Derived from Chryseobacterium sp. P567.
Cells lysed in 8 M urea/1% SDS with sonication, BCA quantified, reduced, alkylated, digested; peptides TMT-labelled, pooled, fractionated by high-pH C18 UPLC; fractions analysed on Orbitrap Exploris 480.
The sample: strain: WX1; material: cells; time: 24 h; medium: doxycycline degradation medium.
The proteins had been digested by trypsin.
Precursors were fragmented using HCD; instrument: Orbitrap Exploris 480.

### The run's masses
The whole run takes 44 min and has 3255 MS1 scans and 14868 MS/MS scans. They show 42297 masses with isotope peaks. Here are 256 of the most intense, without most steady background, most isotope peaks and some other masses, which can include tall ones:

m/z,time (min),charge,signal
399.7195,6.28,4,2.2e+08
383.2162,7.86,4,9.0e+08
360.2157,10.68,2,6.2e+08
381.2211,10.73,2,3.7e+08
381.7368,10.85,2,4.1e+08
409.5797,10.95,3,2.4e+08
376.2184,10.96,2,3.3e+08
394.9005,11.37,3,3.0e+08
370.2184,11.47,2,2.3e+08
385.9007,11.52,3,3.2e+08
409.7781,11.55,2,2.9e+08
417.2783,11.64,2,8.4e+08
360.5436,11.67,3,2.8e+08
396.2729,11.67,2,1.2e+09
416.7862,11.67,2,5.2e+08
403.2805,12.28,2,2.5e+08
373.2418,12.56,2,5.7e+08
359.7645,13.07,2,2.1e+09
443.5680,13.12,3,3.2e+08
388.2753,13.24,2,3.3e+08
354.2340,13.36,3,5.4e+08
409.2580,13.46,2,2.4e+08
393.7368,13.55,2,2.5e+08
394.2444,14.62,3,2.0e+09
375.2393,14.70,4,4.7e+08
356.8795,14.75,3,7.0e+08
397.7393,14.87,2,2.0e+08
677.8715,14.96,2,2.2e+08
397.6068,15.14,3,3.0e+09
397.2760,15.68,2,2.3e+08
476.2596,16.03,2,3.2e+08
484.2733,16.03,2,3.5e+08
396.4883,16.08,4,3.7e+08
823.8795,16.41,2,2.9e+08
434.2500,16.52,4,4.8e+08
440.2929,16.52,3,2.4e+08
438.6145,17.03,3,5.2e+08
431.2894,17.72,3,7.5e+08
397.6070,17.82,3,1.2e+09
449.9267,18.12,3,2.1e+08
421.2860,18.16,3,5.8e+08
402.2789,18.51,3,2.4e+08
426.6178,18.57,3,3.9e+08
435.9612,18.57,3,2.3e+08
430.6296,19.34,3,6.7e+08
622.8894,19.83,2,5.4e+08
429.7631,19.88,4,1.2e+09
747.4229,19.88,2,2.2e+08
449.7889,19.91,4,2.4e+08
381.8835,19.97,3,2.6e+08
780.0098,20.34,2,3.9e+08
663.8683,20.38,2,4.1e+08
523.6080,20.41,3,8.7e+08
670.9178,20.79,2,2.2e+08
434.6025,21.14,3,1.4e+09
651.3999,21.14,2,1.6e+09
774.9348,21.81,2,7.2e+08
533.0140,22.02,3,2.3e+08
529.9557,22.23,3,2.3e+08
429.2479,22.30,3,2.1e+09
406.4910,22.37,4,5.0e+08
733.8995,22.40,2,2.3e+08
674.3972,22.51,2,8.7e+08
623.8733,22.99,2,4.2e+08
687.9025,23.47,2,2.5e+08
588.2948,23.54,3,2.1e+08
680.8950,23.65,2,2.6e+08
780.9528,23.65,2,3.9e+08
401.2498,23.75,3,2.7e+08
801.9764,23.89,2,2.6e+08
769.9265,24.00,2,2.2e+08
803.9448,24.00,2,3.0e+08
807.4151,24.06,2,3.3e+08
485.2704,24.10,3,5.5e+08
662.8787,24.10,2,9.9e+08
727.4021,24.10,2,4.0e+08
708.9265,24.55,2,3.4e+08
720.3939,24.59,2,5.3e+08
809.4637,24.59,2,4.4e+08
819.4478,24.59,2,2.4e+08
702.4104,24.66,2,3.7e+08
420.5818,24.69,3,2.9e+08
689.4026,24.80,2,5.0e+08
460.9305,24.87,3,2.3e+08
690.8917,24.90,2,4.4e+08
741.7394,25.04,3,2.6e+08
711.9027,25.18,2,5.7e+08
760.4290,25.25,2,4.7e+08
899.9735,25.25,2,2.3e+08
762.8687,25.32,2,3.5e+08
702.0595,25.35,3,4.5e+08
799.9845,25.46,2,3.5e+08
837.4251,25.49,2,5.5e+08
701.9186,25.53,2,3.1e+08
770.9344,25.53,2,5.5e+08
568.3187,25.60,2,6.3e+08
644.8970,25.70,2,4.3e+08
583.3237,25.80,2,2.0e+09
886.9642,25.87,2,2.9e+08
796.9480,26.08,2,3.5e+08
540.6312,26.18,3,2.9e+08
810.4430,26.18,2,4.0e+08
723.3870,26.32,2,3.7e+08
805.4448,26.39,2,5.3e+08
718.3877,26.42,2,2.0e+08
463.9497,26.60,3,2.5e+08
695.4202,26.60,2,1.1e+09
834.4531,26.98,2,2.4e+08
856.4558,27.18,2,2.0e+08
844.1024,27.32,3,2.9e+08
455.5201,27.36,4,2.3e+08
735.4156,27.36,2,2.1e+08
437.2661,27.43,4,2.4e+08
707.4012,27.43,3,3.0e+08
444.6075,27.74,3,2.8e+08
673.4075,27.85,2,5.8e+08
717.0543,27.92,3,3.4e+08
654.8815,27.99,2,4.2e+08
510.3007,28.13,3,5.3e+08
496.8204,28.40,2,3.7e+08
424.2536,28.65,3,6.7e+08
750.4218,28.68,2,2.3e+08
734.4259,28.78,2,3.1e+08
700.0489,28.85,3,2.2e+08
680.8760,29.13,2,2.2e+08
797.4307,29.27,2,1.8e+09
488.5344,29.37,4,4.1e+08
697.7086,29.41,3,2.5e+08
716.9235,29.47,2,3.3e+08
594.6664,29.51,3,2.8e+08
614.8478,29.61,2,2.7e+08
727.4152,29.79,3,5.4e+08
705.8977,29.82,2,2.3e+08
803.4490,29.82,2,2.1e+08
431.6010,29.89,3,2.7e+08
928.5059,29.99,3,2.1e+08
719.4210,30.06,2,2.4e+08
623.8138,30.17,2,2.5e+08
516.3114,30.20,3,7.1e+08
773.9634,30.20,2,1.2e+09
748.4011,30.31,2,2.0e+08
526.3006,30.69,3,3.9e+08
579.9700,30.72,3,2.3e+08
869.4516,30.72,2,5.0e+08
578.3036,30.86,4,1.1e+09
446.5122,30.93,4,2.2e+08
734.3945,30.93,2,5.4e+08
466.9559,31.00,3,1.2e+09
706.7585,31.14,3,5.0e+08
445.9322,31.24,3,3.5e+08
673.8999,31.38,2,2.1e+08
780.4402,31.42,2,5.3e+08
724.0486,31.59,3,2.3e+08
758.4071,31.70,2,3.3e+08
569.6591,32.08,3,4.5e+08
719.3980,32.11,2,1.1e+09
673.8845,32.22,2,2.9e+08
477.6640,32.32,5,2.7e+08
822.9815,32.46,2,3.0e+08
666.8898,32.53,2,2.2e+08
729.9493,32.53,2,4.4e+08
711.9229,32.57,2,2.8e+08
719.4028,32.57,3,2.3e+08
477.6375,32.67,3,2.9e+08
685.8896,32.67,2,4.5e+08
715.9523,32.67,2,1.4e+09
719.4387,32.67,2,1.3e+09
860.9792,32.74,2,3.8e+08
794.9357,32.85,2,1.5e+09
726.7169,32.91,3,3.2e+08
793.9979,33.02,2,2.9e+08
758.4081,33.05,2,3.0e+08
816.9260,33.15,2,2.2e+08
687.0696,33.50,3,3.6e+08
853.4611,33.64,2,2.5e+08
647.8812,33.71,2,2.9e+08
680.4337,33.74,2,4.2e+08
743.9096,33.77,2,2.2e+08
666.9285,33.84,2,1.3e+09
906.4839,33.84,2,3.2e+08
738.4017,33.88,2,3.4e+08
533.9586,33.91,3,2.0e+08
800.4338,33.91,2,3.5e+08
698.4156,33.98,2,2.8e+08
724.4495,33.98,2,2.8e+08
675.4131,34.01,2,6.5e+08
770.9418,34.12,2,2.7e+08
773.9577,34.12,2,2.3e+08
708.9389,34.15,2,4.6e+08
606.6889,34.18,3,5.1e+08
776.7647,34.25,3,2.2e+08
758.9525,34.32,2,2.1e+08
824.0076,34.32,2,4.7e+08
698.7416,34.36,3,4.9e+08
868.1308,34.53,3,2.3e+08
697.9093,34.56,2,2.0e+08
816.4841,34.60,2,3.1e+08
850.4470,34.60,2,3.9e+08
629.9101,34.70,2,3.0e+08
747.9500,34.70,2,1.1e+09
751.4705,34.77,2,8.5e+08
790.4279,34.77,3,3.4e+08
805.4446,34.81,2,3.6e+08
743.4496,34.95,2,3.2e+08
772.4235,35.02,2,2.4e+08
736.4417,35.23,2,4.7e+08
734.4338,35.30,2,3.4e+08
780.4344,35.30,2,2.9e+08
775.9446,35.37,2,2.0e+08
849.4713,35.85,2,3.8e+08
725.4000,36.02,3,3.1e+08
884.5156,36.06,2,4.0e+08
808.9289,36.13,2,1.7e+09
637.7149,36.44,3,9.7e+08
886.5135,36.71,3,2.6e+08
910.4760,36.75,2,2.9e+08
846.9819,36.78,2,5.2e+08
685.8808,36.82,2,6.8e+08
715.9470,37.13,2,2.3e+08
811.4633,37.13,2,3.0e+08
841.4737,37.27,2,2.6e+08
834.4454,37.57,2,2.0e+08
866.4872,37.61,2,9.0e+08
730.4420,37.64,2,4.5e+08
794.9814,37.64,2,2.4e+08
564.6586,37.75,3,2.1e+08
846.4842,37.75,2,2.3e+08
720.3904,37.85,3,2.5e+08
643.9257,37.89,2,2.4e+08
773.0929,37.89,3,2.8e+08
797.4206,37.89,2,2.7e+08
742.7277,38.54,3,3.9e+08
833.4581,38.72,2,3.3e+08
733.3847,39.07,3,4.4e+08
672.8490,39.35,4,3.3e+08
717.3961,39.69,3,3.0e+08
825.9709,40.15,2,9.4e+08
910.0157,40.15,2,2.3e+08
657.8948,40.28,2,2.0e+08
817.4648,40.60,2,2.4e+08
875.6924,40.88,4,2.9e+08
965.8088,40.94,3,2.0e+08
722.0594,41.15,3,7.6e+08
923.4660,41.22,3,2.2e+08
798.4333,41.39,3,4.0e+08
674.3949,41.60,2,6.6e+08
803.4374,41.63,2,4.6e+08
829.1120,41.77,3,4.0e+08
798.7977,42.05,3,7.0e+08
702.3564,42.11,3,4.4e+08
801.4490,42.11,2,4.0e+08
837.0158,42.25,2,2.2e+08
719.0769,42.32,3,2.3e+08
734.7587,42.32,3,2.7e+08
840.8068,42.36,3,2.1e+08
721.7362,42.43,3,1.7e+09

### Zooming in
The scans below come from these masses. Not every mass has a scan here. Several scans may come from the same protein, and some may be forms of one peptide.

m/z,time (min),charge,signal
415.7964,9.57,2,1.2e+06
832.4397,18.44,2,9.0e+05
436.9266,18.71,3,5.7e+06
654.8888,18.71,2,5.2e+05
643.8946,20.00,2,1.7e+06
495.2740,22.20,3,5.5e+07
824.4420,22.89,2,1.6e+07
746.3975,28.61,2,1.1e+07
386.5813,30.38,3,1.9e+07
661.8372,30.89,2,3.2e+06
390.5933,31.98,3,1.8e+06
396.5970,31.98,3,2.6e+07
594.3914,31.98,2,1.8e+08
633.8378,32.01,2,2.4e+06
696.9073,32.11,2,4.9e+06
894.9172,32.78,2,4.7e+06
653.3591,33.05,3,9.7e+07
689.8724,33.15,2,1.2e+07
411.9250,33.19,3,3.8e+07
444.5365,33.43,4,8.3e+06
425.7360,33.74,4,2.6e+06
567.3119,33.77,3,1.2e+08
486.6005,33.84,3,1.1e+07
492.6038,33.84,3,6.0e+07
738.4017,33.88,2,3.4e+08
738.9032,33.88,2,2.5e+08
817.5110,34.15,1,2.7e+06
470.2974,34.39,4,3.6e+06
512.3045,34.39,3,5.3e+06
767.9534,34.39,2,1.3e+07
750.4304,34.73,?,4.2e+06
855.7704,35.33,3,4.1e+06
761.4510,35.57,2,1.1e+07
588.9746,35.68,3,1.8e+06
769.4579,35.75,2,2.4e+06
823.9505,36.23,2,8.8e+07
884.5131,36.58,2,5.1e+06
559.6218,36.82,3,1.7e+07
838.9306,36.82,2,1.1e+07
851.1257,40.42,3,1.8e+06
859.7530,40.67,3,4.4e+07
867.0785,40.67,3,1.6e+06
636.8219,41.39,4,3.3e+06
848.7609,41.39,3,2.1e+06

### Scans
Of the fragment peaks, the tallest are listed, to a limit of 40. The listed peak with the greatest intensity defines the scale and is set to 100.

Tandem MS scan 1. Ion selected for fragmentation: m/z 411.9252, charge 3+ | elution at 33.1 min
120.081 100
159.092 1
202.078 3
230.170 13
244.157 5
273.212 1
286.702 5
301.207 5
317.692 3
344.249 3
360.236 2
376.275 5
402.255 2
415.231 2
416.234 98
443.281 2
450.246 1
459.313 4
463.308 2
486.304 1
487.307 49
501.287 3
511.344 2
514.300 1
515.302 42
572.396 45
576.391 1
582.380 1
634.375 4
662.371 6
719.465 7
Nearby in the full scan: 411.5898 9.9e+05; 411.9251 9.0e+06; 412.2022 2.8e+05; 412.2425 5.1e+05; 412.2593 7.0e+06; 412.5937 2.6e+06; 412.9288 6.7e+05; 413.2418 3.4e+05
Ion assignments: 376.275 [y1] | 459.313 [y2] | 572.396 [y3] | 286.702 [y3++] | 719.465 [y4] | 360.236 [y4++] | 301.207 [b1] | 416.234 [b2] | 515.302 [b3] | 662.371 [b4] | 273.212 [a1] | 487.307 [a3] | 634.375 [a4] | 120.081 [Imm-F] | 230.170 [intact tag]
Shortlist:
1) [+229.1629]-ADVFLT[-18.0106]K[+229.1629] [90%]

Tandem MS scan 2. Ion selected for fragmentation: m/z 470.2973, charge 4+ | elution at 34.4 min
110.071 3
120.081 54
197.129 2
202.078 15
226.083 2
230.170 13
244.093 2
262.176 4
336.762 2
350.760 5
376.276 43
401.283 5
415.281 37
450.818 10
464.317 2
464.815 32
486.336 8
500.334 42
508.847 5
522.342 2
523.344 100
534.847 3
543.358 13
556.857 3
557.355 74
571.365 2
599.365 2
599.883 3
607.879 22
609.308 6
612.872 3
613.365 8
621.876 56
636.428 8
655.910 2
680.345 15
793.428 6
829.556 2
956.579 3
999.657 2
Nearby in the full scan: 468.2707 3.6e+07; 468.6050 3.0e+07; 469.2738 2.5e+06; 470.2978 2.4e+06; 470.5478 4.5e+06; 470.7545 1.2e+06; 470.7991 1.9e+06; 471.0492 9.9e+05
Ion assignments: 376.276 [y1] | 523.344 [y2] | 262.176 [y2++] | 636.428 [y3] | 350.760 [b2++] | 829.556 [b3] | 415.281 [b3++] | 464.815 [b4++] | 999.657 [b5] | 500.334 [b5++] | 557.355 [b6++] | 621.876 [b7++] | 612.872 [b7-H2O++] | 613.365 [b7-NH3++] | 226.083 [int NE-H2O] | 244.093 [int NE] | 120.081 [Imm-F] | 230.170 [intact tag]
Shortlist:
1) [+229.1629]-K[+229.1629]IEVANEIFK[+229.1629] [95%]

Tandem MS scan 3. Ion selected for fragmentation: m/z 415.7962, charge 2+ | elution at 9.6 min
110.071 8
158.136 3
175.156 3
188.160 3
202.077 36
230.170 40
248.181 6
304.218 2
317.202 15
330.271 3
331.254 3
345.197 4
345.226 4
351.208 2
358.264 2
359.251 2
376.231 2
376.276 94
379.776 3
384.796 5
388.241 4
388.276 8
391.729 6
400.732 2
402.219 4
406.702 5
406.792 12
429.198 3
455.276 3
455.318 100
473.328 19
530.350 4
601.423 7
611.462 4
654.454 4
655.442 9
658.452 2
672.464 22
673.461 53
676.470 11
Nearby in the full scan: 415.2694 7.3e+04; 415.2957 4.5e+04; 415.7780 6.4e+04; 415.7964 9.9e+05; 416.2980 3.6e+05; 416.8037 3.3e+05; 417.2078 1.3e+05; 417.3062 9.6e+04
Ion assignments: nothing assigned
Shortlist: no peptide assigned

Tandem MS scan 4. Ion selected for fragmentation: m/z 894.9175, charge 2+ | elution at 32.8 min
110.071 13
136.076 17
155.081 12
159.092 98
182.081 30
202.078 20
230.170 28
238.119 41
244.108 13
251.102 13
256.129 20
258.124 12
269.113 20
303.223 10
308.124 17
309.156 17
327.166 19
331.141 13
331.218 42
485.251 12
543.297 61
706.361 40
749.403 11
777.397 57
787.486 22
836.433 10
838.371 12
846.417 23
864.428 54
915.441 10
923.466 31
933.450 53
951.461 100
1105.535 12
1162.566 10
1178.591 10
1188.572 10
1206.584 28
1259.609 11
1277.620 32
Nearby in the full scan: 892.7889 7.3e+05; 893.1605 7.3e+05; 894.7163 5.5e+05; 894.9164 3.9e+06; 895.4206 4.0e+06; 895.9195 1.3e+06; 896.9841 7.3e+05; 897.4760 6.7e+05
Ion assignments: 182.081 [y1] | 269.113 [y2] | 838.371 [y8] | 331.218 [b1] | 543.297 [b3] | 706.361 [b4] | 777.397 [b5] | 864.428 [b6] | 951.461 [b7] | 1105.535 [b9] | 1206.584 [b10] | 1277.620 [b11] | 251.102 [y2-H2O] | 308.124 [y3-H2O] | 846.417 [b6-H2O] | 933.450 [b7-H2O] | 1188.572 [b10-H2O] | 1259.609 [b11-H2O] | 303.223 [a1] | 749.403 [a5] | 836.433 [a6] | 923.466 [a7] | 1178.591 [a10] | 155.081 [int PG] | 238.119 [int PGT-H2O] | 244.108 [int WG] | 256.129 [int PGT] | 258.124 [int AW] | 327.166 [int PGTA] | 331.141 [int WGS] | 136.076 [Imm-Y] | 159.092 [Imm-W] | 230.170 [intact tag]
Shortlist:
1) [+229.1629]-TPDYASSPGTAWGSY [99%]

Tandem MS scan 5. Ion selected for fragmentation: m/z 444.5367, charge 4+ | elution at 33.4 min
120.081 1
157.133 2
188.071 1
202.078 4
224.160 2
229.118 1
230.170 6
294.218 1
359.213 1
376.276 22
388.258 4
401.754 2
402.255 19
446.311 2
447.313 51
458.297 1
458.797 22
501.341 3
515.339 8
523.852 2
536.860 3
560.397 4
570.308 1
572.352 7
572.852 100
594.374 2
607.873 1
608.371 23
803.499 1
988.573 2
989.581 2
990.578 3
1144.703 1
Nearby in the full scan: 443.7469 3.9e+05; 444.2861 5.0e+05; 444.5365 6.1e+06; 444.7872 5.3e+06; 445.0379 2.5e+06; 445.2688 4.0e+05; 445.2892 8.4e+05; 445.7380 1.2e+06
Ion assignments: 376.276 [y1] | 447.313 [y2] | 224.160 [y2++] | 560.397 [y3] | 294.218 [b1++] | 803.499 [b3] | 402.255 [b3++] | 458.797 [b4++] | 515.339 [b5++] | 1144.703 [b6] | 572.852 [b6++] | 608.371 [b7++] | 229.118 [int ID] | 230.170 [intact tag]
Shortlist:
1) [+229.1629]-K[+229.1629]SELIDAIAK[+229.1629] [99%]

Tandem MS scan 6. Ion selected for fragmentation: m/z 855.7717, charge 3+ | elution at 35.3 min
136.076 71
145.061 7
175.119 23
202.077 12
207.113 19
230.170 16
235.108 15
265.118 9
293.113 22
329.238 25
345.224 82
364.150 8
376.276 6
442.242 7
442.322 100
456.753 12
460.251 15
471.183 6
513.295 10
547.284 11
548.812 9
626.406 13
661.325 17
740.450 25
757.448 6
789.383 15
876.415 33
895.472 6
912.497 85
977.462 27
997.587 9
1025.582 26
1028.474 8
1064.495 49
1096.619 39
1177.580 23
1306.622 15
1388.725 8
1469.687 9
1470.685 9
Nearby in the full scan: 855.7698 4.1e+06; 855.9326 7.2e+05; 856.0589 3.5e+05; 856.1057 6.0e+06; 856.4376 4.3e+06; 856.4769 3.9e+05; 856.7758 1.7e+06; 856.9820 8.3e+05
Ion assignments: 175.119 [y1] | 345.224 [y3] | 460.251 [y4] | 547.284 [y5] | 661.325 [y6] | 789.383 [y7] | 876.415 [y8] | 977.462 [y9] | 1064.495 [y10] | 1177.580 [y11] | 1306.622 [y12] | 1469.687 [y13] | 329.238 [b1] | 442.322 [b2] | 626.406 [b4] | 740.450 [b5] | 912.497 [b7] | 1025.582 [b8] | 1096.619 [b9] | 1388.725 [b11] | 442.242 [y4-H2O] | 895.472 [b7-NH3] | 997.587 [a8] | 207.113 [int AY-CO] | 235.108 [int AY] | 265.118 [int YE-CO] | 293.113 [int YE] | 364.150 [int AYE] | 471.183 [int PSNN[+0.9840]G] | 136.076 [Imm-Y] | 230.170 [intact tag] | 1470.685 [y13 13C]
Shortlist:
1) [+229.1629]-VIPSNN[+0.9840]GIAYELSTSQNSN[+0.9840]GIR [90%]

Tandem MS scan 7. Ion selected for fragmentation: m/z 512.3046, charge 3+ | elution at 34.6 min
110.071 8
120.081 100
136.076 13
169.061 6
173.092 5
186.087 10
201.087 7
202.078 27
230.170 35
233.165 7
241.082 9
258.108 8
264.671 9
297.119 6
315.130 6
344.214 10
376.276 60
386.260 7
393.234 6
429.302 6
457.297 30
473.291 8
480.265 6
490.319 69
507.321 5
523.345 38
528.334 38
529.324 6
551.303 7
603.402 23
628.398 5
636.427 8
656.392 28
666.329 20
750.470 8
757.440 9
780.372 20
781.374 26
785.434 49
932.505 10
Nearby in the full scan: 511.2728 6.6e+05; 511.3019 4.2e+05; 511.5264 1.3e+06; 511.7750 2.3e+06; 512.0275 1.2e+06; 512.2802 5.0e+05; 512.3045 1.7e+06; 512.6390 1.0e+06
Ion assignments: 376.276 [y1] | 490.319 [y2] | 603.402 [y3] | 750.470 [y4] | 344.214 [b1] | 457.297 [b2] | 528.334 [b3] | 656.392 [b4] | 785.434 [b5] | 932.505 [b6] | 473.291 [y2-NH3] | 429.302 [a2] | 628.398 [a4] | 757.440 [a5] | 258.108 [int QE] | 120.081 [Imm-F] | 230.170 [intact tag]
Shortlist:
1) [+229.1629]-NIAQEFINK[+229.1629] [99%]

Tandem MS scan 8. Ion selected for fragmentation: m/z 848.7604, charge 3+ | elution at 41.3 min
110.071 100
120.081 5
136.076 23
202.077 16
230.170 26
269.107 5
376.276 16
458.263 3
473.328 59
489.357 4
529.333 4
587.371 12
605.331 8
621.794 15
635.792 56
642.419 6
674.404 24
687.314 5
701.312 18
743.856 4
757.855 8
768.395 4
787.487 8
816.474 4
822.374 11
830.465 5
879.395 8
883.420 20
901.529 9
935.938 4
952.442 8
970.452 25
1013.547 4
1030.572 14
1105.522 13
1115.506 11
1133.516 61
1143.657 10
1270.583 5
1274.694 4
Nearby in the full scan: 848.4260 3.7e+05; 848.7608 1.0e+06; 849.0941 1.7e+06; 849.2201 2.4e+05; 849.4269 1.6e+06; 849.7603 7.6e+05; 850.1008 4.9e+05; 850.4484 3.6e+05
Ion assignments: 376.276 [y1] | 473.328 [y2] | 587.371 [y3] | 674.404 [y4] | 787.487 [y5] | 901.529 [y6] | 1030.572 [y7] | 1143.657 [y8] | 1274.694 [y9] | 458.263 [b2] | 605.331 [b3] | 768.395 [b4] | 883.420 [b5] | 970.452 [b6] | 1133.516 [b7] | 1270.583 [b8] | 635.792 [b8++] | 701.312 [b9++] | 757.855 [b10++] | 822.374 [b11++] | 879.395 [b12++] | 935.938 [b13++] | 1013.547 [y7-NH3] | 952.442 [b6-H2O] | 1115.506 [b7-H2O] | 1105.522 [a7] | 269.107 [int HM] | 110.071 [Imm-H] | 120.081 [Imm-F] | 136.076 [Imm-Y] | 230.170 [intact tag]
Shortlist:
1) [+229.1629]-PMFYDSYHMIENLSNPK[+229.1629] [99%]

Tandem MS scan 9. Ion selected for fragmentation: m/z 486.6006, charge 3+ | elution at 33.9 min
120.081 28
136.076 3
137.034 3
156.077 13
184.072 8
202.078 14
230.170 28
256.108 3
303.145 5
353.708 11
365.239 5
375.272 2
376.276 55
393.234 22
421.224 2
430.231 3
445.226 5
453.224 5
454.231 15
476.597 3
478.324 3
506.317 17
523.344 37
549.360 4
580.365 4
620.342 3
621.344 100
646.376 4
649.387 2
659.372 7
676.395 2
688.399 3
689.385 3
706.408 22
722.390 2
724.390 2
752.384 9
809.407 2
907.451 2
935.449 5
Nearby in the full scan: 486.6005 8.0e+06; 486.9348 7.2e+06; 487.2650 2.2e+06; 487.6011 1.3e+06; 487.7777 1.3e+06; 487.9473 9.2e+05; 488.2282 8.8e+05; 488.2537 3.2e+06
Ion assignments: 376.276 [y1] | 523.344 [y2] | 580.365 [y3] | 649.387 [y4] | 706.408 [y5] | 353.708 [y5++] | 393.234 [b1] | 506.317 [b2] | 621.344 [b3] | 752.384 [b4] | 809.407 [b5] | 935.449 [b7] | 688.399 [y5-H2O] | 689.385 [y5-NH3] | 365.239 [a1] | 478.324 [a2] | 724.390 [a4] | 907.451 [a7] | 184.072 [int GS[-18.0106]G] | 120.081 [Imm-F] | 136.076 [Imm-Y] | 230.170 [intact tag]
Shortlist:
1) [+229.1629]-YLDMGS[-18.0106]GFK[+229.1629] [90%]

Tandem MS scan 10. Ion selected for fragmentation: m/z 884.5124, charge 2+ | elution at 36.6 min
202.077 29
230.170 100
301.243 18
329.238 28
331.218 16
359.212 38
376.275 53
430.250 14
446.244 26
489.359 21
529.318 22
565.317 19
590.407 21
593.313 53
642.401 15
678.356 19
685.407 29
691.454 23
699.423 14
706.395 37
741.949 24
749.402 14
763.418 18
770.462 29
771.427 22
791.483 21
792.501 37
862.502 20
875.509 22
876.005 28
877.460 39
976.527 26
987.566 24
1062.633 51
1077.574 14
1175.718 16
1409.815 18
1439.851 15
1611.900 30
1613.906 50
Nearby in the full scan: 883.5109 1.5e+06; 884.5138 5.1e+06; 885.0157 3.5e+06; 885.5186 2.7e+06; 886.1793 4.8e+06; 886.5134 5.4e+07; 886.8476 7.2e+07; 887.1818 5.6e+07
Ion assignments: 376.275 [y1] | 489.359 [y2] | 590.407 [y3] | 691.454 [y4] | 792.501 [y5] | 1062.633 [y8] | 1175.718 [y9] | 1409.815 [y11] | 359.212 [b1] | 446.244 [b2] | 593.313 [b3] | 706.395 [b4] | 763.418 [b5] | 877.460 [b6] | 976.527 [b7] | 1077.574 [b8] | 331.218 [a1] | 565.317 [a3] | 875.509 [precursor-H2O++] | 876.005 [precursor-NH3++] | 230.170 [intact tag]
Shortlist:
1) [+229.1629]-ESFIGNVTTTLK[+229.1629] [99%]

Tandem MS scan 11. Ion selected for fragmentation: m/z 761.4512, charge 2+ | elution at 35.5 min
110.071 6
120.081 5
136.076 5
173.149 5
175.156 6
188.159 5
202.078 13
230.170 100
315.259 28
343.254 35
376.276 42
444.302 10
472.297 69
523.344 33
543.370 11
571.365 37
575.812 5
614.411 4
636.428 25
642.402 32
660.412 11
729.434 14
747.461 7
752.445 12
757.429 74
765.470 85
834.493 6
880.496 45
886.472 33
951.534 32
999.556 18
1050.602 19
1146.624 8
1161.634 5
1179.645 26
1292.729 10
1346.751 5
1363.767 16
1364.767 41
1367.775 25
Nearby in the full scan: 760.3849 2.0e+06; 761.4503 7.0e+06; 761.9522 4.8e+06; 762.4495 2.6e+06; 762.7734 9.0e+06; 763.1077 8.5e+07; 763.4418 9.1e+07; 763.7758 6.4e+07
Against scan 2, this peptide measures about 356.27 Da lighter. The peaks in common include scan 2's y1, y2 and y3.
Ion assignments: 376.276 [y1] | 523.344 [y2] | 636.428 [y3] | 765.470 [y4] | 880.496 [y5] | 951.534 [y6] | 1050.602 [y7] | 1179.645 [y8] | 343.254 [b1] | 472.297 [b2] | 571.365 [b3] | 642.402 [b4] | 757.429 [b5] | 886.472 [b6] | 999.556 [b7] | 1146.624 [b8] | 747.461 [y4-H2O] | 1161.634 [y8-H2O] | 315.259 [a1] | 444.302 [a2] | 543.370 [a3] | 614.411 [a4] | 729.434 [a5] | 752.445 [precursor-H2O++] | 120.081 [Imm-F] | 230.170 [intact tag]
Shortlist:
1) [+229.1629]-IEVAN[+0.9840]EIFK[+229.1629] [99%]

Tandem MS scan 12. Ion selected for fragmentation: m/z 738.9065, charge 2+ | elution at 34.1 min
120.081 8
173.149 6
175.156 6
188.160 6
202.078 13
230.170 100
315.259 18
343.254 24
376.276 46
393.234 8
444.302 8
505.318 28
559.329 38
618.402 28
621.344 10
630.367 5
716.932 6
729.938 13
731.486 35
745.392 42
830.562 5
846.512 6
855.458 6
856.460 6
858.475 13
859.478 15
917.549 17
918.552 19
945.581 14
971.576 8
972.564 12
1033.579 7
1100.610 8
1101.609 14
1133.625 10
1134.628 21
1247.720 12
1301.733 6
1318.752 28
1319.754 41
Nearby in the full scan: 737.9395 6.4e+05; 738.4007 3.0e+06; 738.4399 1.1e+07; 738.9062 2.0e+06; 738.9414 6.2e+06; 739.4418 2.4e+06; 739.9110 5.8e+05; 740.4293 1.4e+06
Ion assignments: 376.276 [y1] | 855.458 [y6] | 393.234 [b1] | 621.344 [b3] | 120.081 [Imm-F] | 230.170 [intact tag] | 856.460 [y6 13C]
Shortlist:
1) [+229.1629]-YLDMGSGFK[+229.1629] at M+1 [30%]
2) something unlisted [70%]

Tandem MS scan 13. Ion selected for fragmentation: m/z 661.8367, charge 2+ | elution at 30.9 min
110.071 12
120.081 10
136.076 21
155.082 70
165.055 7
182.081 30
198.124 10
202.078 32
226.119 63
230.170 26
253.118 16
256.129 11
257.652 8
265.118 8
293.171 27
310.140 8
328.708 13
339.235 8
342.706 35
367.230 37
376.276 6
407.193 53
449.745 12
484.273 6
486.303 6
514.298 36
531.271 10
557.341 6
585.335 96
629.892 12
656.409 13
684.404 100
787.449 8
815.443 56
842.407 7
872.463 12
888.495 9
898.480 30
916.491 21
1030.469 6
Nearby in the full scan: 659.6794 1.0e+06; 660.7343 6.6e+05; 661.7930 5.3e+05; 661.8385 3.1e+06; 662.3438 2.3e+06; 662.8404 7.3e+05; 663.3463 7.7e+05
Ion assignments: 182.081 [y1] | 253.118 [y2] | 310.140 [y3] | 407.193 [y4] | 367.230 [b1] | 514.298 [b2] | 585.335 [b3] | 684.404 [b4] | 815.443 [b5] | 916.491 [b6] | 898.480 [b6-H2O] | 449.745 [b6-H2O++] | 339.235 [a1] | 486.303 [a2] | 557.341 [a3] | 656.409 [a4] | 787.449 [a5] | 888.495 [a6] | 155.082 [int PG] | 226.119 [int PGA] | 256.129 [int TPG] | 110.071 [Imm-H] | 120.081 [Imm-F] | 136.076 [Imm-Y] | 230.170 [intact tag]
Shortlist:
1) [+229.1629]-HFAVMTPGAY [90%]

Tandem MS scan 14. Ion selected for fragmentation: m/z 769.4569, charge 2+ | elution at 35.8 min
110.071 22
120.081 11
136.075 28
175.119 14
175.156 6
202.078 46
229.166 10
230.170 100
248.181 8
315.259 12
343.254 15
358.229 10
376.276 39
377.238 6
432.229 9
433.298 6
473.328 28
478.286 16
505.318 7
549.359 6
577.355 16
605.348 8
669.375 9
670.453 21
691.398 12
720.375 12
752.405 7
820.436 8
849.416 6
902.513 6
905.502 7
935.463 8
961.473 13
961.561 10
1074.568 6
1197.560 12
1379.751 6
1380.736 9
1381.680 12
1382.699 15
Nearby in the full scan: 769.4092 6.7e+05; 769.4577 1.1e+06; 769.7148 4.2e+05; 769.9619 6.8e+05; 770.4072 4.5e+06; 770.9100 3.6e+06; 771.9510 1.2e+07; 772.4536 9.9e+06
Ion assignments: 376.276 [y1] | 473.328 [y2] | 961.561 [y6] | 377.238 [b1] | 478.286 [b2] | 577.355 [b3] | 902.513 [b6] | 549.359 [a3] | 120.081 [Imm-F] | 136.075 [Imm-Y] | 230.170 [intact tag]
Shortlist:
1) [+229.1629]-FTVPVEYPK[+229.1629] [99%]

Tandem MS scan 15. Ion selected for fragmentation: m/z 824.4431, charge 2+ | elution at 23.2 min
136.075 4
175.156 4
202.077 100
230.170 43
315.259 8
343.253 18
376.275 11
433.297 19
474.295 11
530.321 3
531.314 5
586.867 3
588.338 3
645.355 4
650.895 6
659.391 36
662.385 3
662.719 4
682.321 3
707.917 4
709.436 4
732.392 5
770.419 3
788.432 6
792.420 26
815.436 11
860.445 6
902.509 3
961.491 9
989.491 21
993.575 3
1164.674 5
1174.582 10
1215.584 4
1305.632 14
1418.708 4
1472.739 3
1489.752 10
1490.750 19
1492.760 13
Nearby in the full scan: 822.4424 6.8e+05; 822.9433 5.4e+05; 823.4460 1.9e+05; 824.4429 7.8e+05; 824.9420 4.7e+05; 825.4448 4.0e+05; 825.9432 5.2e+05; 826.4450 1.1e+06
Ion assignments: 376.275 [y1] | 433.297 [y2] | 659.391 [y4] | 788.432 [y5] | 1174.582 [y10] | 1305.632 [y11] | 343.253 [b1] | 474.295 [b2] | 531.314 [b3] | 588.338 [b4] | 645.355 [b5] | 732.392 [b6] | 860.445 [b7] | 989.491 [b8] | 1215.584 [b10] | 770.419 [y5-H2O] | 315.259 [a1] | 961.491 [a8] | 815.436 [precursor-H2O++] | 230.170 [intact tag]
Shortlist:
1) [+229.1629]-LMGGGSQEPEGK[+229.1629] [99%]

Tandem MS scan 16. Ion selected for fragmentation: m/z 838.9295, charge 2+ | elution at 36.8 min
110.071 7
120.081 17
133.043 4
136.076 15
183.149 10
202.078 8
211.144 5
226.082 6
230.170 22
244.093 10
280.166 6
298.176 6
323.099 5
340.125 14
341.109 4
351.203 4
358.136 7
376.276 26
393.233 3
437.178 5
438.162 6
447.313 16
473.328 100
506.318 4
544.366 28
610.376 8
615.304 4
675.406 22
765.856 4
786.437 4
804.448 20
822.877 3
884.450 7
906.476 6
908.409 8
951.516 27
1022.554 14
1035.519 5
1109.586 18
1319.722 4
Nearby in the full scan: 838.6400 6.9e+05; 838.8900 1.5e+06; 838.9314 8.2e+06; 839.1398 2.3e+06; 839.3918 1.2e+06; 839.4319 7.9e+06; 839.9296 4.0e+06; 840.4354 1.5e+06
Ion assignments: 376.276 [y1] | 473.328 [y2] | 544.366 [y3] | 675.406 [y4] | 804.448 [y5] | 951.516 [y6] | 1022.554 [y7] | 1109.586 [y8] | 1319.722 [y10] | 244.093 [b2] | 358.136 [b3] | 786.437 [y5-H2O] | 226.082 [b2-H2O] | 340.125 [b3-H2O] | 341.109 [b3-NH3] | 437.178 [b4-H2O] | 438.162 [b4-NH3] | 183.149 [int PL-CO] | 211.144 [int PL] | 280.166 [int PLS-H2O] | 298.176 [int PLS] | 120.081 [Imm-F] | 230.170 [intact tag]
Shortlist:
1) ENNPLSAFEMAPK[+229.1629] [99%]

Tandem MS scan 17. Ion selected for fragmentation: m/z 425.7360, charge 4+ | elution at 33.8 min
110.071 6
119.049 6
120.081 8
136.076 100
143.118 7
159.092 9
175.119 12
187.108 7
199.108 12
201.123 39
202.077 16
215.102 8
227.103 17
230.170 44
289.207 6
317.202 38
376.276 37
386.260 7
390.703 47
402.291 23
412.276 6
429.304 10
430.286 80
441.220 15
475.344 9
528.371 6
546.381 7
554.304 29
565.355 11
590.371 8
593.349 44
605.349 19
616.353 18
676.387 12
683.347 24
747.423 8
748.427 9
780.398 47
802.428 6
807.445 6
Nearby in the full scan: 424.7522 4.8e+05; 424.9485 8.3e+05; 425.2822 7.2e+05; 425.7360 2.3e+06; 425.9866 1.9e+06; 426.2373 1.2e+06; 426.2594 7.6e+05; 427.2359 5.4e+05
Ion assignments: 175.119 [y1] | 441.220 [y3] | 554.304 [y4] | 683.347 [y5] | 780.398 [y6] | 390.703 [y6++] | 317.202 [b1] | 430.286 [b2] | 593.349 [b3] | 807.445 [b5] | 412.276 [b2-H2O] | 289.207 [a1] | 402.291 [a2] | 565.355 [a3] | 187.108 [int VD-CO] | 199.108 [int PE-CO] | 215.102 [int VD] | 227.103 [int PE] | 110.071 [Imm-H] | 136.076 [Imm-Y] | 230.170 [intact tag]
Shortlist:
1) [+229.1629]-SIYVDLPELHER [99%]

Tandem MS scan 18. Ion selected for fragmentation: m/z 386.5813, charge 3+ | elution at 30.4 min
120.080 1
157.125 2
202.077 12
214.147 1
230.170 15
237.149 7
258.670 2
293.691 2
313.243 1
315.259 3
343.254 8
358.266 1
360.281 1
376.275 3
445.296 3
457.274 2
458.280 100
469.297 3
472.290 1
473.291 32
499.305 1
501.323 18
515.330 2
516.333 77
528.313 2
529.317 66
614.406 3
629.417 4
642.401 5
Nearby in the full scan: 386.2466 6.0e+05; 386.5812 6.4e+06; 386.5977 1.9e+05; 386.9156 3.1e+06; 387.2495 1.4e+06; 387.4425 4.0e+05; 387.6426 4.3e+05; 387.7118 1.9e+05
Ion assignments: 376.275 [y1] | 445.296 [y2] | 516.333 [y3] | 258.670 [y3++] | 629.417 [y4] | 343.254 [b1] | 458.280 [b2] | 529.317 [b3] | 642.401 [b4] | 358.266 [y1-H2O] | 214.147 [y2-H2O++] | 499.305 [y3-NH3] | 315.259 [a1] | 501.323 [a3] | 614.406 [a4] | 230.170 [intact tag]
Shortlist:
1) [+229.1629]-LDALAS[-18.0106]K[+229.1629] [90%]

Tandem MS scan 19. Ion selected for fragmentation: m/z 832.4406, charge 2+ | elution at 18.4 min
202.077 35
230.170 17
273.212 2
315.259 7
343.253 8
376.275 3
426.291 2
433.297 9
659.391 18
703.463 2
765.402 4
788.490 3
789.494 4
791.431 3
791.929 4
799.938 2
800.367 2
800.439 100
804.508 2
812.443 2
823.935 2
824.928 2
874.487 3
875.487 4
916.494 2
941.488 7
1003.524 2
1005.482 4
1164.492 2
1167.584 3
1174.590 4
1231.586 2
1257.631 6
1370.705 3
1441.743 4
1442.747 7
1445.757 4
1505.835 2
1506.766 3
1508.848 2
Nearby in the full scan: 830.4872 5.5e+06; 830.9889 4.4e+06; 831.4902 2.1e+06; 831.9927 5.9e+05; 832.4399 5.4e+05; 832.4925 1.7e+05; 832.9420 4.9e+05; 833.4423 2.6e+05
Compared with scan 15, the neutral mass is about 16.00 Da heavier. The peaks in common include that scan's b1, y1, y2, y4 and y10. Moved by the same mass: that scan's b8 to 1005.482, b10 to 1231.586.
Ion assignments: 376.275 [y1] | 433.297 [y2] | 659.391 [y4] | 916.494 [y6] | 1003.524 [y7] | 1174.590 [y10] | 343.253 [b1] | 1005.482 [b8] | 1231.586 [b10] | 1257.631 [y11-CH4SO] | 426.291 [b2-CH4SO] | 812.443 [b7-CH4SO] | 941.488 [b8-CH4SO] | 1167.584 [b10-CH4SO] | 315.259 [a1] | 800.439 [precursor-CH4SO++] | 230.170 [intact tag]
Shortlist:
1) [+229.1629]-LM[+15.9949]GGGSQEPEGK[+229.1629] [99%]

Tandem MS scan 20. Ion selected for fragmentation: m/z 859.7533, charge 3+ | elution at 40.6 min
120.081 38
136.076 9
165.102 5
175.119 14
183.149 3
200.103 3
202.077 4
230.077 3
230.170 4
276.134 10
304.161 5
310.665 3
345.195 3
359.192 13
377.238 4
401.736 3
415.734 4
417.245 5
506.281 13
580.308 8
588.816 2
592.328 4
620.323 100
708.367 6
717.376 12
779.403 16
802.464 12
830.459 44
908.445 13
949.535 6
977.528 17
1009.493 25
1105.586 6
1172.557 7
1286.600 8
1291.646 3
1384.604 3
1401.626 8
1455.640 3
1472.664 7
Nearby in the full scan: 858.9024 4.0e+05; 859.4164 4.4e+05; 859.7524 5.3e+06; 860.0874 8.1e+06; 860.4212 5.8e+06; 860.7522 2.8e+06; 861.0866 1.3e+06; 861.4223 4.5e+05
Ion assignments: 175.119 [y1] | 304.161 [y2] | 417.245 [y3] | 580.308 [y4] | 708.367 [y5] | 779.403 [y6] | 908.445 [y7] | 1009.493 [y8] | 1172.557 [y9] | 1286.600 [y10] | 377.238 [b1] | 506.281 [b2] | 620.323 [b3] | 717.376 [b4] | 1291.646 [b9] | 592.328 [a3] | 200.103 [int AQ] | 276.134 [int FQ] | 120.081 [Imm-F] | 136.076 [Imm-Y] | 230.170 [intact tag]
Shortlist:
1) [+229.1629]-FENPAFQVENYTEAQYLER [99%]

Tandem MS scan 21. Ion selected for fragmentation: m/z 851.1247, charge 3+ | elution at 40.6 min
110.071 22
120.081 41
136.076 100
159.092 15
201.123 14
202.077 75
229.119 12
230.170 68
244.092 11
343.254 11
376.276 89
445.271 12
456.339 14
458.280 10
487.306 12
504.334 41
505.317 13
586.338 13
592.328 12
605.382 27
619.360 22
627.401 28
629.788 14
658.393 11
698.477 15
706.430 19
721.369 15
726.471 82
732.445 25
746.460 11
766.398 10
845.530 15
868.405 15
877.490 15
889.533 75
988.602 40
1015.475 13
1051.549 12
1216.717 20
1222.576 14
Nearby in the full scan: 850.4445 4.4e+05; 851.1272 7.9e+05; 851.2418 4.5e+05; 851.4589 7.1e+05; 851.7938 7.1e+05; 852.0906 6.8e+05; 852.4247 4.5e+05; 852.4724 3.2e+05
Ion assignments: 376.276 [y1] | 504.334 [y2] | 605.382 [y3] | 706.430 [y4] | 877.490 [y6] | 1222.576 [y9] | 343.254 [b1] | 456.339 [b2] | 627.401 [b4] | 726.471 [b5] | 889.533 [b6] | 988.602 [b7] | 1216.717 [b9] | 487.306 [y2-NH3] | 698.477 [a5] | 201.123 [int ID-CO] | 229.119 [int ID] | 136.076 [Imm-Y] | 230.170 [intact tag]
Shortlist:
1) [+229.1629]-LINGVYVIDIDDN[+0.9840]GNTTQK[+229.1629] [90%]

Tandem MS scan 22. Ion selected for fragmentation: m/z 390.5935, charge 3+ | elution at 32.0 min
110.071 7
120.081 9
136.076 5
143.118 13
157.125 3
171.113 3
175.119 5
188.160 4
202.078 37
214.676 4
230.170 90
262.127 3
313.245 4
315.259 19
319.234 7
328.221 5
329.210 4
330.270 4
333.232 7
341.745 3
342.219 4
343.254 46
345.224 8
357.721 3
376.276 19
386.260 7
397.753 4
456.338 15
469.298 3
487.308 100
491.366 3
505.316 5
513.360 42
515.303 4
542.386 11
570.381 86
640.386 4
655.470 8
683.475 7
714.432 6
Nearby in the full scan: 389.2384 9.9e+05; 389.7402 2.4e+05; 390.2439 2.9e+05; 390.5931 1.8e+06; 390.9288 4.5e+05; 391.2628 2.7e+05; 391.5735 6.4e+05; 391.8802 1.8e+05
Ion assignments: 376.276 [y1] | 487.308 [y2] | 329.210 [y4++] | 714.432 [y5] | 357.721 [y5++] | 343.254 [b1] | 456.338 [b2] | 513.360 [b3] | 570.381 [b4] | 469.298 [y2-H2O] | 640.386 [y4-NH3] | 315.259 [a1] | 542.386 [a4] | 143.118 [int IG-CO] | 171.113 [int IG] | 230.170 [intact tag]
Shortlist:
1) [+229.1629]-IIGGLE[-18.0106]K[+229.1629] [90%]

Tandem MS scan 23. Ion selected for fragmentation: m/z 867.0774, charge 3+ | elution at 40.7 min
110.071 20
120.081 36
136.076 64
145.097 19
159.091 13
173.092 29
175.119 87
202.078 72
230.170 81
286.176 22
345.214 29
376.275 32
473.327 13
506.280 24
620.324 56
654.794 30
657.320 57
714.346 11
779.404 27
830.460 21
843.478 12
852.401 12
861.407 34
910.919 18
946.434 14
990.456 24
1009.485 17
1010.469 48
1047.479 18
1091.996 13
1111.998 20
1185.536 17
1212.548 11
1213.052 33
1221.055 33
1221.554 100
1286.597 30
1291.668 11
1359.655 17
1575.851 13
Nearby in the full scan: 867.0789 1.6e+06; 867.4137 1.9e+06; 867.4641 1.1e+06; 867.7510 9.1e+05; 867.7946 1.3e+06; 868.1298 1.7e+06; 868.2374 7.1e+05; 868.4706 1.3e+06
Ion assignments: 175.119 [y1] | 779.404 [y6] | 1009.485 [y8] | 1286.597 [y10] | 990.456 [y16++] | 1047.479 [y17++] | 1111.998 [y18++] | 506.280 [b2] | 620.324 [b3] | 861.407 [precursor-NH3+++] | 120.081 [Imm-F] | 136.076 [Imm-Y] | 230.170 [intact tag]
Shortlist:
1) [+229.1629]-FENPAFQVENYTEAQYLER + a sodium ion in place of a proton (+21.982 Da) (site open) [40%]
2) something unlisted [60%]

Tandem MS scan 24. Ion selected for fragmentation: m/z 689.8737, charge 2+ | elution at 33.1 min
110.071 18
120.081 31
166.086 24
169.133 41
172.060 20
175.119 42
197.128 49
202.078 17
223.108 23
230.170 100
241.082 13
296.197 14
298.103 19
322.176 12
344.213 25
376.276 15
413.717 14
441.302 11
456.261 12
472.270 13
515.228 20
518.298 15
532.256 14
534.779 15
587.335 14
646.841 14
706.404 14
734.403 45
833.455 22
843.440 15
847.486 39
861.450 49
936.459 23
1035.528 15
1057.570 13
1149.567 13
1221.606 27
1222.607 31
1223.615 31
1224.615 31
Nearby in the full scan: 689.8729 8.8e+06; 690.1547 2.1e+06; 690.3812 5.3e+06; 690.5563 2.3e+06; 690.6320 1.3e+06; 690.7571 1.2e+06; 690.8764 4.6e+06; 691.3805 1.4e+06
Ion assignments: 175.119 [y1] | 532.256 [y4] | 936.459 [y8] | 1035.528 [y9] | 344.213 [b1] | 587.335 [b4] | 734.403 [b5] | 847.486 [b6] | 515.228 [y4-NH3] | 1057.570 [b8-H2O] | 706.404 [a5] | 120.081 [Imm-F] | 230.170 [intact tag]
Shortlist:
1) [+229.1629]-NVSGFLPMER [85%]
2) something unlisted [15%]

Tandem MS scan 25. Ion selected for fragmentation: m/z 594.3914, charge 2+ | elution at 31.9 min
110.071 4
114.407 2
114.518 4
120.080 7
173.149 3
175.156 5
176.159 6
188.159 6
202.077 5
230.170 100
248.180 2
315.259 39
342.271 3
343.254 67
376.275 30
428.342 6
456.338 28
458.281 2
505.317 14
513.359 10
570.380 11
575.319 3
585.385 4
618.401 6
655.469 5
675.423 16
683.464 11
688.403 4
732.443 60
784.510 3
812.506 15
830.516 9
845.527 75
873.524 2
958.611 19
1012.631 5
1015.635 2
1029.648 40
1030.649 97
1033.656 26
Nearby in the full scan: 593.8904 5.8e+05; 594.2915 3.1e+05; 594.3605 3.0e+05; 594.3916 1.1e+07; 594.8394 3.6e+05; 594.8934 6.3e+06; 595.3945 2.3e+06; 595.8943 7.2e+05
Against scan 22, the neutral mass is about 18.01 Da heavier. The peaks in common include scan 22's b1, b2, b3, b4 and y1. Moved by the same mass: scan 22's y2 to 505.317, y5 to 732.443.
Ion assignments: 376.275 [y1] | 505.317 [y2] | 618.401 [y3] | 675.423 [y4] | 732.443 [y5] | 845.527 [y6] | 343.254 [b1] | 456.338 [b2] | 513.359 [b3] | 570.380 [b4] | 683.464 [b5] | 812.506 [b6] | 315.259 [a1] | 428.342 [a2] | 655.469 [a5] | 784.510 [a6] | 585.385 [precursor-H2O++] | 230.170 [intact tag]
Shortlist:
1) [+229.1629]-IIGGLEK[+229.1629] [95%]

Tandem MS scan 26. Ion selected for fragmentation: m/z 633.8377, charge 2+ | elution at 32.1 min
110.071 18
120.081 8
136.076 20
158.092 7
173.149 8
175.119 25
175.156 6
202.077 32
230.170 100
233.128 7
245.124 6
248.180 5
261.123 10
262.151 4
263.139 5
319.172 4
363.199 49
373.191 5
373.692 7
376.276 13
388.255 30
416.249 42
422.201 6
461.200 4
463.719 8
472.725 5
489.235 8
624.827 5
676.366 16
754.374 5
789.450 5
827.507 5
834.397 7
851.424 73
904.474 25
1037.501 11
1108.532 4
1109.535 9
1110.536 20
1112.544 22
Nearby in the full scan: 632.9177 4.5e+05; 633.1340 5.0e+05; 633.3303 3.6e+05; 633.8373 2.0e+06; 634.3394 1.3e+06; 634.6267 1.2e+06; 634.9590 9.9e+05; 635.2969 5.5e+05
Ion assignments: 175.119 [y1] | 262.151 [y2] | 363.199 [y3] | 754.374 [y6] | 851.424 [y7] | 416.249 [b1] | 676.366 [b3] | 789.450 [b4] | 904.474 [b5] | 158.092 [y1-NH3] | 245.124 [y2-NH3] | 461.200 [y4-NH3] | 834.397 [y7-NH3] | 388.255 [a1] | 624.827 [precursor-H2O++] | 233.128 [int PY-CO] | 261.123 [int PY] | 489.235 [int PYID] | 136.076 [Imm-Y] | 230.170 [intact tag]
Shortlist:
1) [+229.1629]-WPYIDTSR [99%]

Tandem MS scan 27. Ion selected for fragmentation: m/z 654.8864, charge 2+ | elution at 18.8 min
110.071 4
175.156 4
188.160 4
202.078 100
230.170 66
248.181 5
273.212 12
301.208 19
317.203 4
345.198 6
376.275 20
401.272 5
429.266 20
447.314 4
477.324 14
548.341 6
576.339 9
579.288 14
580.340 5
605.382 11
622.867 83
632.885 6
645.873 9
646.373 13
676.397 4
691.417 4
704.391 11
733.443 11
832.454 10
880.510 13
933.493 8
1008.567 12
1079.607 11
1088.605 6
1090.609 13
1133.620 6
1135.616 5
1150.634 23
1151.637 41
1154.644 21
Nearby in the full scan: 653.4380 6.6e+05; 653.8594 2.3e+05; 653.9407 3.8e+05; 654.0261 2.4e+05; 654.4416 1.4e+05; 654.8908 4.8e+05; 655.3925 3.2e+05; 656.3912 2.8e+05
Ion assignments: 376.275 [y1] | 477.324 [y2] | 605.382 [y3] | 733.443 [y4] | 880.510 [y5] | 1008.567 [y6] | 301.208 [b1] | 429.266 [b2] | 576.339 [b3] | 704.391 [b4] | 832.454 [b5] | 933.493 [b6] | 273.212 [a1] | 401.272 [a2] | 548.341 [a3] | 676.397 [a4] | 646.373 [precursor-NH3++] | 230.170 [intact tag]
Shortlist:
1) [+229.1629]-AQFQQTK[+229.1629] [99%]

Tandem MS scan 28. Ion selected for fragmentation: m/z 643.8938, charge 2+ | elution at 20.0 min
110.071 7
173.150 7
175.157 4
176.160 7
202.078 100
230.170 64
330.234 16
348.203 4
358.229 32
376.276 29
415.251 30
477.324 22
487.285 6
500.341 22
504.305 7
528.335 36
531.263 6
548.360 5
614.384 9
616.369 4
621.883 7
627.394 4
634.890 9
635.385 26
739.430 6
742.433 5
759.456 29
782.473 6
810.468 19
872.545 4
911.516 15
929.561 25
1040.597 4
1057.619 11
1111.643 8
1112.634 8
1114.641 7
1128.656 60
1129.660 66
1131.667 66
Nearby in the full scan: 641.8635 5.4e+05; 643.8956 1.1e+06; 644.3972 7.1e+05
Ion assignments: 376.276 [y1] | 477.324 [y2] | 548.360 [y3] | 759.456 [y5] | 872.545 [y6] | 929.561 [y7] | 358.229 [b1] | 415.251 [b2] | 528.335 [b3] | 739.430 [b5] | 810.468 [b6] | 911.516 [b7] | 742.433 [y5-NH3] | 330.234 [a1] | 500.341 [a3] | 782.473 [a6] | 634.890 [precursor-H2O++] | 635.385 [precursor-NH3++] | 230.170 [intact tag]
Shortlist:
1) [+229.1629]-QGINPATK[+229.1629] [85%]
2) something unlisted [15%]

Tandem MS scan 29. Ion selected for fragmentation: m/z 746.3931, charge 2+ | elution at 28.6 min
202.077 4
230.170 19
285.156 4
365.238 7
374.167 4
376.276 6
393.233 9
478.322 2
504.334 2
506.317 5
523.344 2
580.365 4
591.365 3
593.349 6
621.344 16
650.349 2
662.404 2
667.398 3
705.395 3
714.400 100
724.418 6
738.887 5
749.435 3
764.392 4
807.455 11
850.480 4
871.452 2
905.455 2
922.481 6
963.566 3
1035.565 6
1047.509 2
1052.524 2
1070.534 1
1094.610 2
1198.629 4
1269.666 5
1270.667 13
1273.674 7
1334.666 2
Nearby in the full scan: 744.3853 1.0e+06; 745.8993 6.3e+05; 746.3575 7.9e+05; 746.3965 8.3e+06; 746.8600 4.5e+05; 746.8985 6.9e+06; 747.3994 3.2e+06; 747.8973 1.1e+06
Against scan 9, this peptide measures about 33.99 Da heavier. The peaks in common include scan 9's b1, b2, b3, y1, y2 and y3.
Ion assignments: 376.276 [y1] | 523.344 [y2] | 580.365 [y3] | 667.398 [y4] | 724.418 [y5] | 871.452 [y6] | 393.233 [b1] | 506.317 [b2] | 621.344 [b3] | 807.455 [y6-CH4SO] | 922.481 [y7-CH4SO] | 1035.565 [y8-CH4SO] | 905.455 [b7-CH4SO] | 1052.524 [b8-CH4SO] | 365.238 [a1] | 478.322 [a2] | 593.349 [a3] | 714.400 [precursor-CH4SO++] | 230.170 [intact tag]
Shortlist:
1) [+229.1629]-YLDM[+15.9949]GSGFK[+229.1629] [90%]

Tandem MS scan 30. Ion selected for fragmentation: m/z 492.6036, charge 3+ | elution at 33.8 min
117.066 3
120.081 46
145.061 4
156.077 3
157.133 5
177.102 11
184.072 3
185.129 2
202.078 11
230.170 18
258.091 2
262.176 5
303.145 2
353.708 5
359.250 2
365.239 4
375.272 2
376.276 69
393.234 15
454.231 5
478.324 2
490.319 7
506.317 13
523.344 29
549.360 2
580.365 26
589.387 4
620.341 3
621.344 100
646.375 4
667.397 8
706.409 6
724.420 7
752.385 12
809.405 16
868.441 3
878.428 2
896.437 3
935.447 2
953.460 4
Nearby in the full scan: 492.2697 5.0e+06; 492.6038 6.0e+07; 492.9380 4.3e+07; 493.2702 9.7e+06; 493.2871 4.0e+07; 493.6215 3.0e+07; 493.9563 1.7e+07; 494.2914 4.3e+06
Compared with scan 29, this peptide measures about 15.98 Da lighter. The peaks in common include scan 29's b1, b2, b3, y1, y2, y3, y4 and y5.
Ion assignments: 376.276 [y1] | 523.344 [y2] | 262.176 [y2++] | 580.365 [y3] | 667.397 [y4] | 724.420 [y5] | 393.234 [b1] | 506.317 [b2] | 621.344 [b3] | 752.385 [b4] | 809.405 [b5] | 896.437 [b6] | 953.460 [b7] | 359.250 [y1-NH3] | 706.409 [y5-H2O] | 353.708 [y5-H2O++] | 878.428 [b6-H2O] | 935.447 [b7-H2O] | 365.239 [a1] | 478.324 [a2] | 868.441 [a6] | 117.066 [int GS-CO] | 145.061 [int GS] | 120.081 [Imm-F] | 230.170 [intact tag]
Shortlist:
1) [+229.1629]-YLDMGSGFK[+229.1629] [99%]

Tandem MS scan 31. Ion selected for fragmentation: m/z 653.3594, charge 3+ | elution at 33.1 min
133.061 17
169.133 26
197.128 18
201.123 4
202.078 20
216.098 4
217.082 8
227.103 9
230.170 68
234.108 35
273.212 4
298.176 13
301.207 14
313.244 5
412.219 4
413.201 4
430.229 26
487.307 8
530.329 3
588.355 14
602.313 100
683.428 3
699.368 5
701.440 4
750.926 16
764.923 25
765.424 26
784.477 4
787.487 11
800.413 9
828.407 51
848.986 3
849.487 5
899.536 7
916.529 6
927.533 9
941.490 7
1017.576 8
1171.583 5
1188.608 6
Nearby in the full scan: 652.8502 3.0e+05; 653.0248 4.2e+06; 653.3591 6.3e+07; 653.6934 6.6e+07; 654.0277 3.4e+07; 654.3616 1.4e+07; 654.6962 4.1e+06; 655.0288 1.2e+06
Ion assignments: 133.061 [y1] | 234.108 [y2] | 430.229 [y4] | 787.487 [y5] | 916.529 [y6] | 1017.576 [y7] | 301.207 [b1] | 602.313 [b3] | 699.368 [b4] | 828.407 [b5] | 941.490 [b6] | 1171.583 [b8] | 764.923 [b9++] | 216.098 [y2-H2O] | 217.082 [y2-NH3] | 412.219 [y4-H2O] | 413.201 [y4-NH3] | 273.212 [a1] | 800.413 [a5] | 169.133 [int PV-CO] | 197.128 [int PV] | 201.123 [int VT] | 227.103 [int PE] | 298.176 [int PVT] | 487.307 [int EK[+229.1629]] | 588.355 [int TEK[+229.1629]] | 683.428 [int EK[+229.1629]PV] | 701.440 [int LTEK[+229.1629]] | 927.533 [int PELTEK[+229.1629]] | 230.170 [intact tag] | 765.424 [b9++ 13C]
Shortlist:
1) [+229.1629]-AWDPELTEK[+229.1629]PVTN [99%]

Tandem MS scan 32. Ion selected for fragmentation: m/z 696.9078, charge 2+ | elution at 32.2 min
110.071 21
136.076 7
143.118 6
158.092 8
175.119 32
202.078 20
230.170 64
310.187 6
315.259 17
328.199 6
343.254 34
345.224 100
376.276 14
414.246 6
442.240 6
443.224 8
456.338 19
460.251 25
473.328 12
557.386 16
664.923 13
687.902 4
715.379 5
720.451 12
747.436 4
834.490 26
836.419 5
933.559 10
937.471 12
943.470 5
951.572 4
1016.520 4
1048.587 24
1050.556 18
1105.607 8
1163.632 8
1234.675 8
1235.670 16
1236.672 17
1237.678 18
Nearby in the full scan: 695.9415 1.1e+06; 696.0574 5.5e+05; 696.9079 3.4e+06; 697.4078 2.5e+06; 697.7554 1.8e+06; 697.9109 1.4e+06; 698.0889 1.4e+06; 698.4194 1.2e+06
Ion assignments: 175.119 [y1] | 345.224 [y3] | 460.251 [y4] | 836.419 [y7] | 937.471 [y8] | 1050.556 [y9] | 343.254 [b1] | 456.338 [b2] | 557.386 [b3] | 720.451 [b4] | 834.490 [b5] | 933.559 [b6] | 1048.587 [b7] | 1105.607 [b8] | 158.092 [y1-NH3] | 328.199 [y3-NH3] | 442.240 [y4-H2O] | 443.224 [y4-NH3] | 315.259 [a1] | 687.902 [precursor-H2O++] | 136.076 [Imm-Y] | 230.170 [intact tag]
Shortlist:
1) [+229.1629]-LITYNVN[+0.9840]GIR [99%]

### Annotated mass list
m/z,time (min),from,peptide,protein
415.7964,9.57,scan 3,unassigned,-
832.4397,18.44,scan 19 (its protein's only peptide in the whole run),[+229.1629]-LM[+15.9949]GGGSQEPEGK[+229.1629],YfhO family protein (A0AAD0YVS5) (rests on one peptide)
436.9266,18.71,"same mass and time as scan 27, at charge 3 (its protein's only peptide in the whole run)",[+229.1629]-AQFQQTK[+229.1629],Type I polyketide synthase (A0AAD0YUY0) (rests on one peptide)
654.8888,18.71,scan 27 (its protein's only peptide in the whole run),[+229.1629]-AQFQQTK[+229.1629],Type I polyketide synthase (A0AAD0YUY0) (rests on one peptide)
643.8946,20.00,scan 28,[+229.1629]-QGINPATK[+229.1629],HU family DNA-binding protein (A0A1Z3W477)
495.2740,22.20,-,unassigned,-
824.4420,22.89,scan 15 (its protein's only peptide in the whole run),[+229.1629]-LMGGGSQEPEGK[+229.1629],YfhO family protein (A0AAD0YVS5) (rests on one peptide)
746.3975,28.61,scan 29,[+229.1629]-YLDM[+15.9949]GSGFK[+229.1629],lysA
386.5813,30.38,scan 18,[+229.1629]-LDALAS[-18.0106]K[+229.1629],hflB
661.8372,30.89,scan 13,[+229.1629]-HFAVMTPGAY,beta-N-acetylhexosaminidase (A0A0N0IXG4)
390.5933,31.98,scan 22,[+229.1629]-IIGGLE[-18.0106]K[+229.1629],hflB
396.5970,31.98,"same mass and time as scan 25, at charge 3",[+229.1629]-IIGGLEK[+229.1629],hflB
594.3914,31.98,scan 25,[+229.1629]-IIGGLEK[+229.1629],hflB
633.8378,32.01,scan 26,[+229.1629]-WPYIDTSR,S9 family peptidase (A0A411DLB3)
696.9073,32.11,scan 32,[+229.1629]-LITYNVN[+0.9840]GIR,Exodeoxyribonuclease III (A0A0N0IUP5)
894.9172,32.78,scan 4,[+229.1629]-TPDYASSPGTAWGSY,T9SS type A sorting domain-containing protein (A0A411DI76)
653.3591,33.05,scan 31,[+229.1629]-AWDPELTEK[+229.1629]PVTN,hflB
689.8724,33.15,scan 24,[+229.1629]-NVSGFLPMER,Exodeoxyribonuclease III (A0A0N0IUP5)
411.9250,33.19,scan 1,[+229.1629]-ADVFLT[-18.0106]K[+229.1629],hflB
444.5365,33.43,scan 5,[+229.1629]-K[+229.1629]SELIDAIAK[+229.1629],HU family DNA-binding protein (A0A1Z3W477)
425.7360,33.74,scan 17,[+229.1629]-SIYVDLPELHER,hflB
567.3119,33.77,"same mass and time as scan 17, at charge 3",[+229.1629]-SIYVDLPELHER,hflB
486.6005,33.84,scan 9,[+229.1629]-YLDMGS[-18.0106]GFK[+229.1629],lysA
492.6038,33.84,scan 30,[+229.1629]-YLDMGSGFK[+229.1629],lysA
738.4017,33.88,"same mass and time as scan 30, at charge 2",[+229.1629]-YLDMGSGFK[+229.1629],lysA
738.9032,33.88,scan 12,[+229.1629]-YLDMGSGFK[+229.1629] at M+1 (only a guess),"lysA, if the peptide is right"
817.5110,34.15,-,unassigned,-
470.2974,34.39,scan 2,[+229.1629]-K[+229.1629]IEVANEIFK[+229.1629],atpH
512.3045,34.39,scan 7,[+229.1629]-NIAQEFINK[+229.1629],atpH
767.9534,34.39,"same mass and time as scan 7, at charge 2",[+229.1629]-NIAQEFINK[+229.1629],atpH
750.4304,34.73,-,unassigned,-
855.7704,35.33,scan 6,[+229.1629]-VIPSNN[+0.9840]GIAYELSTSQNSN[+0.9840]GIR,a variant or close relative of beta-N-acetylhexosaminidase (A0A0N0IXG4)
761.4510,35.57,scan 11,[+229.1629]-IEVAN[+0.9840]EIFK[+229.1629],atpH
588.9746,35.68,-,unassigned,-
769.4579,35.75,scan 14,[+229.1629]-FTVPVEYPK[+229.1629],S9 family peptidase (A0A411DLB3)
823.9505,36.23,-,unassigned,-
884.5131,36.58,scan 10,[+229.1629]-ESFIGNVTTTLK[+229.1629],HU family DNA-binding protein (A0A1Z3W477)
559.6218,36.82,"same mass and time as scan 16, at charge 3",ENNPLSAFEMAPK[+229.1629],hflB
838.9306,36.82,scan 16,ENNPLSAFEMAPK[+229.1629],hflB
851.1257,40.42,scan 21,[+229.1629]-LINGVYVIDIDDN[+0.9840]GNTTQK[+229.1629],T9SS type A sorting domain-containing protein (A0A411DI76)
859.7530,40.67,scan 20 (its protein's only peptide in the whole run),[+229.1629]-FENPAFQVENYTEAQYLER,Uncharacterized protein (A0AAD0YXD9) (rests on one peptide)
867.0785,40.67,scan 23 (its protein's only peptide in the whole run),[+229.1629]-FENPAFQVENYTEAQYLER + a sodium ion in place of a proton (+21.982 Da) (site open) (only a guess),"Uncharacterized protein (A0AAD0YXD9), if the peptide is right (rests on one peptide)"
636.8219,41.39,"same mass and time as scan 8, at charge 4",[+229.1629]-PMFYDSYHMIENLSNPK[+229.1629],lysA
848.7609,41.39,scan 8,[+229.1629]-PMFYDSYHMIENLSNPK[+229.1629],lysA

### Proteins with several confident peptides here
- Scans 1, 16, 17, 18, 22, 25 and 31: 6 peptides of ATP-dependent zinc metalloprotease FtsH (hflB, A0A411DRB5, Chryseobacterium indologenes). These scans cover residues 60-66, 79-91, 353-364, 429-435, 601-607 and 627-639 of its 673 residues.
- Scans 2, 7 and 11: 3 peptides of ATP synthase subunit delta (atpH, A0A1Z3W0T4, Chryseobacterium indologenes). These scans cover residues 58-67 and 91-99 of its 179 residues.
- Scans 4 and 21: 2 peptides of T9SS type A sorting domain-containing protein (EU348_02120, A0A411DI76, Chryseobacterium indologenes). These scans cover residues 155-169 and 1453-1471 of its 1476 residues.
- Scans 5, 10 and 28: 3 peptides of HU family DNA-binding protein (EG352_10755, A0A1Z3W477, Chryseobacterium indologenes). These scans cover residues 3-12, 26-37 and 60-67 of its 96 residues.
- Scans 6 and 13: 2 peptides of beta-N-acetylhexosaminidase (AOB46_04955, A0A0N0IXG4, Chryseobacterium indologenes) or of its close relatives.
- Scans 8, 9, 29 and 30: 2 peptides of Diaminopimelate decarboxylase (lysA, A0A411DP86, Chryseobacterium indologenes). These scans cover residues 212-220 and 299-315 of its 401 residues. Scan 12 may belong here too.
- Scans 14 and 26: 2 peptides of S9 family peptidase (EU348_07810, A0A411DLB3, Chryseobacterium indologenes). These scans cover residues 219-227 and 573-580 of its 723 residues.
- Scans 24 and 32: 2 peptides of Exodeoxyribonuclease III (AOB46_17880, A0A0N0IUP5, Chryseobacterium indologenes). These scans cover residues 3-12 and 165-174 of its 254 residues.